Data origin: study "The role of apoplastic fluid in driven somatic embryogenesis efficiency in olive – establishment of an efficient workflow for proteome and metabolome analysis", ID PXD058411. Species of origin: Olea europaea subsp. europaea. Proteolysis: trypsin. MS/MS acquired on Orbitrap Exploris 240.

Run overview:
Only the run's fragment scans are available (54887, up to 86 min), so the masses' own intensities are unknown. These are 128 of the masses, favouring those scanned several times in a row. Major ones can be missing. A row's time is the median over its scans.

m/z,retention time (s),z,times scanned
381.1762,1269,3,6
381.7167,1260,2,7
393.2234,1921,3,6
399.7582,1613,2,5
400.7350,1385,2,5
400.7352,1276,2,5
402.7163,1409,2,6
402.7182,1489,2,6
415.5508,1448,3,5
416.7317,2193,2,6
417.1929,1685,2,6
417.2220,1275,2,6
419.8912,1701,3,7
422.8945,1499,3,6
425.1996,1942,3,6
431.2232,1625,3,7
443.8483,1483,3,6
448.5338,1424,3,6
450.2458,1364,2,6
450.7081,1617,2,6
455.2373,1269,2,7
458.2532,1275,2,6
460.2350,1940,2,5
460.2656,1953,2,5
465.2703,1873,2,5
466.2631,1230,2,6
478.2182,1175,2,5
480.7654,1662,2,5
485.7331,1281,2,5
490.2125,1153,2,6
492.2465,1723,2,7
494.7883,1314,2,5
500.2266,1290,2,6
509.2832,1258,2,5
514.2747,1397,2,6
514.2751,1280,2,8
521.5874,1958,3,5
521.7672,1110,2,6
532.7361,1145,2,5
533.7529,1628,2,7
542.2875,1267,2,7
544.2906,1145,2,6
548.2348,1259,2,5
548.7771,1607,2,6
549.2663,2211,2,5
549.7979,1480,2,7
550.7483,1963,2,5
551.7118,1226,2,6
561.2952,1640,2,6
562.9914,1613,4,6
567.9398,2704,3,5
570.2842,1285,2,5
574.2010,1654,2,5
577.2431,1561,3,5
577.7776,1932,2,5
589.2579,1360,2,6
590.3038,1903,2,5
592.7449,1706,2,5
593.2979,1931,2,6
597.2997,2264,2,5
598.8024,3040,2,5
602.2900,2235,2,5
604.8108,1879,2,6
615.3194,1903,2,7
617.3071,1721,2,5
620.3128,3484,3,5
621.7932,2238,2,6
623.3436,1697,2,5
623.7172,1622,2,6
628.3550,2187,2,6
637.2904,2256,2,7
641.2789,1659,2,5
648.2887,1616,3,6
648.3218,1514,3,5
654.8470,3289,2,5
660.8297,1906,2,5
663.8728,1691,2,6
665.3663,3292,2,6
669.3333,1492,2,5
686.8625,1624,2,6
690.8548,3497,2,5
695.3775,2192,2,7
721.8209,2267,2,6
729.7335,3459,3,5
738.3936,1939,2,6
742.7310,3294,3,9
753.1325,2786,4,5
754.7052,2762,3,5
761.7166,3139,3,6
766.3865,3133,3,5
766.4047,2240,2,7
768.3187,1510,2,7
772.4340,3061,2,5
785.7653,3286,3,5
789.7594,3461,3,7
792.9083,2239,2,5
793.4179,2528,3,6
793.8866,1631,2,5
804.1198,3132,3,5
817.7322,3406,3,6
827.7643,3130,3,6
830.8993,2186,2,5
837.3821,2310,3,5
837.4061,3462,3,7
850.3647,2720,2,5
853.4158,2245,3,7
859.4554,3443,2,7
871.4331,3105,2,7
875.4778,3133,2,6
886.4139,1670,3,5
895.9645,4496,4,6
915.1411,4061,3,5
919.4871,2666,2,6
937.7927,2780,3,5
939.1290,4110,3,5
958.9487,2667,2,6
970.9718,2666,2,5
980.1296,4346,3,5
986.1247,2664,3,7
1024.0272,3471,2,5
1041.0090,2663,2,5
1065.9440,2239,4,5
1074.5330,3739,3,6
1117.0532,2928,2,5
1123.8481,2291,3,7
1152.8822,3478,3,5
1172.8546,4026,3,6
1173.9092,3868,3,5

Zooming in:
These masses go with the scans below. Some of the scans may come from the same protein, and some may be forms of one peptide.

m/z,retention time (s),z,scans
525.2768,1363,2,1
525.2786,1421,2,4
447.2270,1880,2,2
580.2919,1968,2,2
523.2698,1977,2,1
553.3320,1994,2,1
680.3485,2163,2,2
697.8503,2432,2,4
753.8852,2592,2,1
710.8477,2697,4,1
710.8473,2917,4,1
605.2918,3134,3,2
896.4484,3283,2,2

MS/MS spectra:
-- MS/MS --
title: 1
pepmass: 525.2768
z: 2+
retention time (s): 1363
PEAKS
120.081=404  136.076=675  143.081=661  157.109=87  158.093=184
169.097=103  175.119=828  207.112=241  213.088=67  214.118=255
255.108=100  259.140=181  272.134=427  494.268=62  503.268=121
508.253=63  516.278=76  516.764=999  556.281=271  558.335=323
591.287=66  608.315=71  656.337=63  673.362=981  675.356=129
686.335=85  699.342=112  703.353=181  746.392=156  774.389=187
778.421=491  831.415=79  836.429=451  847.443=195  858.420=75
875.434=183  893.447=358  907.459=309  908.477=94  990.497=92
Peptide: RDGLNFATR
How sure: 0.99
Assignments:
- 120.081: F immonium
- 157.109: y1-H2O
- 158.093: y1-NH3
- 175.119: y1
- 255.108: b2-NH3
- 259.140: y2-NH3
- 272.134: b2
- 494.268: y4
- 516.278: precursor-H2O^2
- 516.764: precursor-NH3^2
- 556.281: b5
- 591.287: y5-NH3
- 608.315: y5
- 675.356: a6
- 703.353: b6
- 746.392: a7
- 774.389: b7
- 778.421: y7
- 847.443: a8
- 875.434: b8
- 893.447: y8

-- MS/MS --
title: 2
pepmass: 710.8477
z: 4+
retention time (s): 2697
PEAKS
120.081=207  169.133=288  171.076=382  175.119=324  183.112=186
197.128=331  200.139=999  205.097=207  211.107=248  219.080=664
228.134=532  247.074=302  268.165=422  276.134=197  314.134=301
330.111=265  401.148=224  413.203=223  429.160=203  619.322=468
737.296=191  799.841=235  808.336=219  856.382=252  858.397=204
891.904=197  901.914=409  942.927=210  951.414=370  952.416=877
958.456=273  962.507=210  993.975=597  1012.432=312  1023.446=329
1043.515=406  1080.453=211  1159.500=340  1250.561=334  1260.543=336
Peptide: NLDPTDVVALSGGHTIGLGHC[Carbamidomethyl]TSFTDR
How sure: 0.90
Assignments:
- 120.081: F immonium
- 175.119: y1
- 200.139: a2
- 211.107: b2-NH3
- 228.134: b2
- 314.134: internal DPT
- 413.203: internal PTDV
- 429.160: internal DPTD
- 858.397: y16^2
- 901.914: y17^2
- 958.456: y18^2
- 993.975: y19^2
- 1043.515: y20^2
- 1080.453: y9
- 1250.561: y11

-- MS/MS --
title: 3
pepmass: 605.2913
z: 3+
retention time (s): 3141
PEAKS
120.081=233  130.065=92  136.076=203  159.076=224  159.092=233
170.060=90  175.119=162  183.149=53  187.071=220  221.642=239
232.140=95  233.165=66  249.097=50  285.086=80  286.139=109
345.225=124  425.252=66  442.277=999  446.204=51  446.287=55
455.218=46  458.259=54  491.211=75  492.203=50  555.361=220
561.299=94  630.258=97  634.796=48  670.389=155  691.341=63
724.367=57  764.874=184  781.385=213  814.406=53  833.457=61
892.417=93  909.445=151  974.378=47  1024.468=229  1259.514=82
Peptide: DAVFLSGGPDYDIPLGR, carrying a sodium ion in place of a proton (+21.982 Da) at an undetermined site
How sure: 0.90
Assignments:
- 120.081: F immonium
- 136.076: Y immonium
- 159.076: a2
- 175.119: y1
- 187.071: b2
- 221.642: y4^2
- 232.140: y2
- 286.139: b3
- 345.225: y3
- 425.252: y4-NH3
- 442.277: y4
- 555.361: y5
- 634.796: y12^2
- 670.389: y6
- 691.341: y13^2
- 764.874: y14^2
- 814.406: y15^2
- 833.457: y7
- 1259.514: b12

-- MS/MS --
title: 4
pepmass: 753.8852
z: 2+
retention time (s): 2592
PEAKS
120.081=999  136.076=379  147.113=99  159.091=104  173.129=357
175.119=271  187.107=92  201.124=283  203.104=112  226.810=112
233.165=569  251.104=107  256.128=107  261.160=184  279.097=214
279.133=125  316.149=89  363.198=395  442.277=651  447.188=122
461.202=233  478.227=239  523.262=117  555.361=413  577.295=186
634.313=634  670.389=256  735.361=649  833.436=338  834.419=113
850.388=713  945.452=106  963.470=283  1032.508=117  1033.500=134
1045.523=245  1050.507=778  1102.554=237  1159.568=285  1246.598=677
Relative to scan 3, this peptide measures about 307.10 Da lighter. Shared peaks include that scan's y1, y4, y5 and y6.
Peptide: FLSGGPDYDIPLGR
How sure: 0.99
Assignments:
- 120.081: F immonium
- 136.076: Y immonium
- 173.129: internal LS-CO
- 175.119: y1
- 201.124: internal LS
- 233.165: a2
- 251.104: internal DY-CO
- 261.160: b2
- 279.097: internal DY
- 442.277: y4
- 523.262: y9^2
- 555.361: y5
- 670.389: y6
- 833.436: y7
- 1045.523: y9
- 1102.554: y10
- 1159.568: y11
- 1246.598: y12

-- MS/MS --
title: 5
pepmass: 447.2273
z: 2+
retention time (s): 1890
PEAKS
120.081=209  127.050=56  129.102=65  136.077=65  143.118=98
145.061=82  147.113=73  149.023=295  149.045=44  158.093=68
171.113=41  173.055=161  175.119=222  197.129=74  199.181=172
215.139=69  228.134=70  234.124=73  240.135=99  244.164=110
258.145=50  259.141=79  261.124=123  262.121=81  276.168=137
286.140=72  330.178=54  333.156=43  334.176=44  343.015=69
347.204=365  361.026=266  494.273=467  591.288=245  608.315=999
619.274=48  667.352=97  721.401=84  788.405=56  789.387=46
Relative to scan 1, this peptide measures about 156.10 Da lighter. Shared peaks include scan 1's y1, y4 and y5.
Peptide: DGLNFATR
How sure: 0.99
Assignments:
- 120.081: F immonium
- 143.118: internal GL-CO
- 145.061: a2
- 158.093: y1-NH3
- 171.113: internal GL
- 173.055: b2
- 175.119: y1
- 228.134: internal LN
- 234.124: internal NF-CO
- 258.145: a3
- 259.141: y2-NH3
- 262.121: internal NF
- 276.168: y2
- 286.140: b3
- 330.178: y3-NH3
- 333.156: internal NFA
- 347.204: y3
- 494.273: y4
- 591.288: y5-NH3
- 608.315: y5
- 721.401: y6

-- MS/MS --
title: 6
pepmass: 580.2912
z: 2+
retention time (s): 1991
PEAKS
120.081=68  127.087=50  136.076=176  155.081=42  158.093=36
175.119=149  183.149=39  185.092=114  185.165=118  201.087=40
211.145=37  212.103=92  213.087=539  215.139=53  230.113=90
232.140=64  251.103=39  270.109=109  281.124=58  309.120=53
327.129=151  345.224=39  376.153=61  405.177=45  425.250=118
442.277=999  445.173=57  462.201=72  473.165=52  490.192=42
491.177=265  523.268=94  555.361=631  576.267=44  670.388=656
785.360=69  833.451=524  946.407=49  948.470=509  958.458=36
Against scan 4, this peptide measures about 347.19 Da lighter. Shared peaks include scan 4's y1, y4, y5, y6, y7 and y9^2.
Peptide: GGPDYDIPLGR
How sure: 0.99
Assignments:
- 127.087: internal GP-CO
- 136.076: Y immonium
- 155.081: internal GP
- 158.093: y1-NH3
- 175.119: y1
- 183.149: internal IP-CO
- 185.092: internal PD-CO
- 211.145: internal IP
- 212.103: b3
- 213.087: internal PD
- 232.140: y2
- 270.109: internal GPD
- 309.120: b4-H2O
- 327.129: b4
- 345.224: y3
- 376.153: internal PDY
- 425.250: y4-NH3
- 442.277: y4
- 462.201: a5
- 490.192: b5
- 491.177: internal PDYD
- 523.268: y9^2
- 555.361: y5
- 670.388: y6
- 833.451: y7
- 948.470: y8

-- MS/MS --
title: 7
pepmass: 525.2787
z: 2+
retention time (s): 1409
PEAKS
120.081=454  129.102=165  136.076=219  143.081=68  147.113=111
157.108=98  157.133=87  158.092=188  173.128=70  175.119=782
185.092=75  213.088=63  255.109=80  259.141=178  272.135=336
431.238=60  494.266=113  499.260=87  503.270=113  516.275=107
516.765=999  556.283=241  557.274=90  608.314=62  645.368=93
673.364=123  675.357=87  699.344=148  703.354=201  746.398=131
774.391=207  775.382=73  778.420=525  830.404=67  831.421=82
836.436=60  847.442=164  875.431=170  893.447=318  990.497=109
Same precursor as scan 1. Shared peaks include that scan's b6, b7, b8, y1, y4, y5, y7 and y8.
Peptide: RDGLNFATR
How sure: 0.99
Assignments:
- 120.081: F immonium
- 157.108: y1-H2O
- 158.092: y1-NH3
- 175.119: y1
- 255.109: b2-NH3
- 259.141: y2-NH3
- 272.135: b2
- 494.266: y4
- 516.275: precursor-H2O^2
- 516.765: precursor-NH3^2
- 556.283: b5
- 608.314: y5
- 675.357: a6
- 703.354: b6
- 746.398: a7
- 774.391: b7
- 778.420: y7
- 847.442: a8
- 875.431: b8
- 893.447: y8

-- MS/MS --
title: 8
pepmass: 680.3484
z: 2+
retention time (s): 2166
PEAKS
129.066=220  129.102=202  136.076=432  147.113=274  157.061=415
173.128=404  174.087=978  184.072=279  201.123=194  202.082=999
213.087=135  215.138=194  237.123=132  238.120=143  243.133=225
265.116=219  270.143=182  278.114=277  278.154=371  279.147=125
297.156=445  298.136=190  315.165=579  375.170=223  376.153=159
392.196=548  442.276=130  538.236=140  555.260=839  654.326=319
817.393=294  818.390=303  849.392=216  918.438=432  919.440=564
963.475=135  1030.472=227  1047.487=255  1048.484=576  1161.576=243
Peptide: no confident match

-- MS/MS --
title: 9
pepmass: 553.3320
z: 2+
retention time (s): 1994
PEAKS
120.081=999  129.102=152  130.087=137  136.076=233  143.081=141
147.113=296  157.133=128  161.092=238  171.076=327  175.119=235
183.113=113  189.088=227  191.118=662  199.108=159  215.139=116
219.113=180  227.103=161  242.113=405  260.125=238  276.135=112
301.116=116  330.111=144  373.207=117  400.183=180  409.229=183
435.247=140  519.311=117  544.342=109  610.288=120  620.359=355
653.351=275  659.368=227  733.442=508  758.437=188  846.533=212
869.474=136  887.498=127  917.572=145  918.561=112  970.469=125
Peptide: TSALLTSLATK
How sure: 0.90
Assignments:
- 129.102: y1-H2O
- 130.087: y1-NH3
- 147.113: y1
- 161.092: a2
- 171.076: b2-H2O
- 189.088: b2
- 242.113: b3-H2O
- 260.125: b3
- 373.207: b4
- 519.311: y5
- 620.359: y6
- 733.442: y7
- 846.533: y8
- 917.572: y9

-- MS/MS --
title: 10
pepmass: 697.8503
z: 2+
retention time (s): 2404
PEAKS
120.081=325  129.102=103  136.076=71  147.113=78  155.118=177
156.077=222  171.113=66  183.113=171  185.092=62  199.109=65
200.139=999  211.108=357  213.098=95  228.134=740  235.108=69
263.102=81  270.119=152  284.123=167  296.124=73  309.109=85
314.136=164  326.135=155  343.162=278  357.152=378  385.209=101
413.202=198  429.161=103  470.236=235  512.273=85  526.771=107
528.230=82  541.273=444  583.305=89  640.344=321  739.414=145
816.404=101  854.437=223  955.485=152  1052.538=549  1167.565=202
Peptide: NLDPTDVVALSGGH
How sure: 0.99
Assignments:
- 156.077: y1
- 171.113: internal VA
- 199.109: internal PT
- 200.139: a2
- 211.108: b2-NH3
- 213.098: y2
- 228.134: b2
- 270.119: y3
- 296.124: internal DPT-H2O
- 314.136: internal DPT
- 326.135: b3-NH3
- 343.162: b3
- 357.152: y4
- 385.209: internal DVVA
- 413.202: internal PTDV
- 429.161: internal DPTD
- 470.236: y5
- 512.273: internal PTDVV
- 526.771: y11^2
- 541.273: y6
- 583.305: internal PTDVVA
- 640.344: y7
- 739.414: y8
- 955.485: y10
- 1052.538: y11
- 1167.565: y12

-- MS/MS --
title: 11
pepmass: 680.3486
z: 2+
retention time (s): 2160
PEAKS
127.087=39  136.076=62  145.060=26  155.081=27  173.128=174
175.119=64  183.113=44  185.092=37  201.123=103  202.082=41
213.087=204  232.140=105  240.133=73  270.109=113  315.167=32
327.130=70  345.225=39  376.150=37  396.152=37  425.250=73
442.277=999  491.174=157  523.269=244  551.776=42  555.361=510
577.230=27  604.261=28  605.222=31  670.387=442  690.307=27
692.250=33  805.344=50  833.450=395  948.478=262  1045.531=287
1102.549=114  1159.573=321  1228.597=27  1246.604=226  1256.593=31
Compared with scan 4, the neutral mass is about 147.07 Da lighter. The peaks in common include that scan's y5, y6, y7, y9, y9^2, y10, y11 and y12.
Peptide: LSGGPDYDIPLGR
How sure: 0.99
Assignments:
- 127.087: internal GP-CO
- 136.076: Y immonium
- 145.060: internal SG
- 155.081: internal GP
- 173.128: a2
- 175.119: y1
- 183.113: b2-H2O
- 185.092: internal PD-CO
- 201.123: b2
- 202.082: internal SGG
- 213.087: internal PD
- 232.140: y2
- 240.133: b3-H2O
- 270.109: internal GPD
- 315.167: b4
- 327.130: internal GGPD
- 345.225: y3
- 376.150: internal PDY
- 425.250: y4-NH3
- 442.277: y4
- 491.174: internal PDYD
- 523.269: y9^2
- 551.776: y10^2
- 555.361: y5
- 604.261: internal PDYDI
- 670.387: y6
- 690.307: b7
- 833.450: y7
- 948.478: y8
- 1045.531: y9
- 1102.549: y10
- 1159.573: y11
- 1228.597: y12-H2O
- 1246.604: y12

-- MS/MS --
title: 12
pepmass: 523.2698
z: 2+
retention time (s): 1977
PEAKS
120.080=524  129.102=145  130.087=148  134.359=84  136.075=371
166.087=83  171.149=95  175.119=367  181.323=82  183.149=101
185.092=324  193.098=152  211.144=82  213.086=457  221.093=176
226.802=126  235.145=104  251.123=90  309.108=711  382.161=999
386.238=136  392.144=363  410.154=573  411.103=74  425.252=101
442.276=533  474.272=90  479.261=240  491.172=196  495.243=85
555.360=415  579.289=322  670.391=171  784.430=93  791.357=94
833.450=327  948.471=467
Against scan 6, the neutral mass is about 114.04 Da lighter. Recurring here: scan 6's y1, y4, y5, y6, y7 and y8. Shifted by that mass: scan 6's b4 to 213.086 (b2 here).
Peptide: PDYDIPLGR
How sure: 0.99
Assignments:
- 136.075: Y immonium
- 175.119: y1
- 185.092: a2
- 213.086: b2
- 425.252: y4-NH3
- 442.276: y4
- 491.172: b4
- 555.360: y5
- 670.391: y6
- 833.450: y7
- 948.471: y8

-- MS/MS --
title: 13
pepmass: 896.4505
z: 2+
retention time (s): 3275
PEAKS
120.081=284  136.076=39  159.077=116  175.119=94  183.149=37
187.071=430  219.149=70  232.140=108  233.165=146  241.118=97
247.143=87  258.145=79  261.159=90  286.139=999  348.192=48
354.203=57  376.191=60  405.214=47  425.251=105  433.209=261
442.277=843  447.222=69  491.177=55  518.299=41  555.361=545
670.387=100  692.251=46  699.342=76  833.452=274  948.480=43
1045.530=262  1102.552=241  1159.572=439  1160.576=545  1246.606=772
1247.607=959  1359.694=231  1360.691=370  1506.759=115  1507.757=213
Compared with scan 3, this peptide measures about 21.97 Da lighter. Shared peaks include scan 3's b2, b3, y1, y2, y4, y5, y6 and y7.
Peptide: DAVFLSGGPDYDIPLGR
How sure: 0.99
Assignments:
- 120.081: F immonium
- 136.076: Y immonium
- 159.077: a2
- 175.119: y1
- 187.071: b2
- 219.149: internal VF-CO
- 232.140: y2
- 233.165: internal FL-CO
- 247.143: internal VF
- 258.145: a3
- 261.159: internal FL
- 286.139: b3
- 348.192: internal FLS
- 405.214: a4
- 425.251: y4-NH3
- 433.209: b4
- 442.277: y4
- 491.177: internal PDYD
- 555.361: y5
- 670.387: y6
- 833.452: y7
- 948.480: y8
- 1045.530: y9
- 1102.552: y10
- 1159.572: y11
- 1160.576: y11 iso1
- 1246.606: y12
- 1247.607: y12 iso1
- 1359.694: y13
- 1360.691: y13 iso1
- 1506.759: y14

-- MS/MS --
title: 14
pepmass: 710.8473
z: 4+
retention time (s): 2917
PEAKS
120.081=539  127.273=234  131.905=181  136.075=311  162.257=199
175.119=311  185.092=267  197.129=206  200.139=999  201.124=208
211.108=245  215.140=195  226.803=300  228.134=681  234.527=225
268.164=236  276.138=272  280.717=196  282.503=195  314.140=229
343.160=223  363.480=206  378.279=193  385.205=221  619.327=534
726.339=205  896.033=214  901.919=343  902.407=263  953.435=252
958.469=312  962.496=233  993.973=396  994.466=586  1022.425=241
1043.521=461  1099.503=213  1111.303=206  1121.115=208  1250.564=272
Same precursor as scan 2, but 4 min later. The peaks in common include that scan's b2, y1, y11, y17^2, y18^2, y19^2 and y20^2.
Peptide: NLDPTDVVALSGGHTIGLGHC[Carbamidomethyl]TSFTDR
How sure: 0.90
Assignments:
- 120.081: F immonium
- 175.119: y1
- 197.129: internal TI-H2O
- 200.139: a2
- 201.124: internal LS
- 211.108: b2-NH3
- 215.140: internal TI
- 228.134: b2
- 343.160: b3
- 726.339: y6
- 901.919: y17^2
- 958.469: y18^2
- 993.973: y19^2
- 994.466: y19^2 iso1
- 1043.521: y20^2
- 1250.564: y11

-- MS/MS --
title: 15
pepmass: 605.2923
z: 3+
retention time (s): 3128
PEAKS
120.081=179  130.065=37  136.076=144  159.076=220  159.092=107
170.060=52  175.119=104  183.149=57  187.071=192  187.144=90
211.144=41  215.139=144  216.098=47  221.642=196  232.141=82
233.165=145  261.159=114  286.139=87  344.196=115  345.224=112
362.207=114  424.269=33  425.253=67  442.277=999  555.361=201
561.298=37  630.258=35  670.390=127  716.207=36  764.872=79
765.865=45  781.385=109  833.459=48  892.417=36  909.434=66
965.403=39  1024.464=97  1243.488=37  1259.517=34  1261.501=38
Same precursor as scan 3 and at about the same time. Shared peaks include that scan's y1, y2, y3, y4, y4^2, y5, y6 and y14^2.
Peptide: DAVFLSGGPDYDIPLGR + a sodium ion in place of a proton (+21.982 Da) (site open)
How sure: 0.90
Assignments:
- 120.081: F immonium
- 136.076: Y immonium
- 159.076: a2
- 175.119: y1
- 183.149: internal IP-CO
- 187.071: b2
- 211.144: internal IP
- 221.642: y4^2
- 232.141: y2
- 233.165: internal FL-CO
- 261.159: internal FL
- 286.139: b3
- 345.224: y3
- 424.269: y4-H2O
- 425.253: y4-NH3
- 442.277: y4
- 555.361: y5
- 670.390: y6
- 764.872: y14^2
- 1259.517: b12

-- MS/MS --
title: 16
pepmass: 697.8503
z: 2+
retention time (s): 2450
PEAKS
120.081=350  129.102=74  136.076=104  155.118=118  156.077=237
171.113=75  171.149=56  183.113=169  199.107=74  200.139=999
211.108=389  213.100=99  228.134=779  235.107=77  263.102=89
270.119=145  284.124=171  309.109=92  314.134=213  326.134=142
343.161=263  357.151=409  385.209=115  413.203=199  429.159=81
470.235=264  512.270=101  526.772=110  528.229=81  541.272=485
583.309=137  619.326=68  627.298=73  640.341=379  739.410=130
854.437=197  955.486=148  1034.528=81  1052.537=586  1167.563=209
Same precursor as scan 10. Recurring here: that scan's y4, y5, y7, y8, y10, y11, y11^2 and y12.
Peptide: NLDPTDVVALSGGH
How sure: 0.99
Assignments:
- 156.077: y1
- 171.113: internal VA
- 199.107: internal PT
- 200.139: a2
- 211.108: b2-NH3
- 213.100: y2
- 228.134: b2
- 270.119: y3
- 314.134: internal DPT
- 326.134: b3-NH3
- 343.161: b3
- 357.151: y4
- 385.209: internal DVVA
- 413.203: internal PTDV
- 429.159: internal DPTD
- 470.235: y5
- 512.270: internal PTDVV
- 526.772: y11^2
- 583.309: internal PTDVVA
- 640.341: y7
- 739.410: y8
- 955.486: y10
- 1034.528: y11-H2O
- 1052.537: y11
- 1167.563: y12

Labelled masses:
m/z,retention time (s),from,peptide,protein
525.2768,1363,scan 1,RDGLNFATR,Peroxidase (A0A8S0PG50)
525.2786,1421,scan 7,RDGLNFATR,Peroxidase (A0A8S0PG50)
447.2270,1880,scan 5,DGLNFATR,Peroxidase (A0A8S0PG50)
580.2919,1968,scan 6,GGPDYDIPLGR,Peroxidase (A0A8S0PG50)
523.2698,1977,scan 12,PDYDIPLGR,Peroxidase (A0A8S0PG50)
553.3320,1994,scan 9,TSALLTSLATK,Peroxidase (A0A8S0PG50)
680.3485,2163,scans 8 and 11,LSGGPDYDIPLGR,Peroxidase (A0A8S0PG50)
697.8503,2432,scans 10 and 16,NLDPTDVVALSGGH,Peroxidase (A0A8S0PG50)
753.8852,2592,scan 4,FLSGGPDYDIPLGR,Peroxidase (A0A8S0PG50)
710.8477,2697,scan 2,NLDPTDVVALSGGHTIGLGHC[Carbamidomethyl]TSFTDR,Peroxidase (A0A8S0PG50)
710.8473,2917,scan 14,NLDPTDVVALSGGHTIGLGHC[Carbamidomethyl]TSFTDR,Peroxidase (A0A8S0PG50)
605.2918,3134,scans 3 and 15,DAVFLSGGPDYDIPLGR + a sodium ion in place of a proton (+21.982 Da) (site open),Peroxidase (A0A8S0PG50)
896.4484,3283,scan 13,DAVFLSGGPDYDIPLGR,Peroxidase (A0A8S0PG50)

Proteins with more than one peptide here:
- Scans 1, 2, 3, 4, 5, 6, 7, 9, 10, 11, 12, 13, 14, 15 and 16: 10 peptides of Peroxidase (OLEA9_A080479, A0A8S0PG50). These scans cover residues 162-187 and 201-238 of its 371 residues.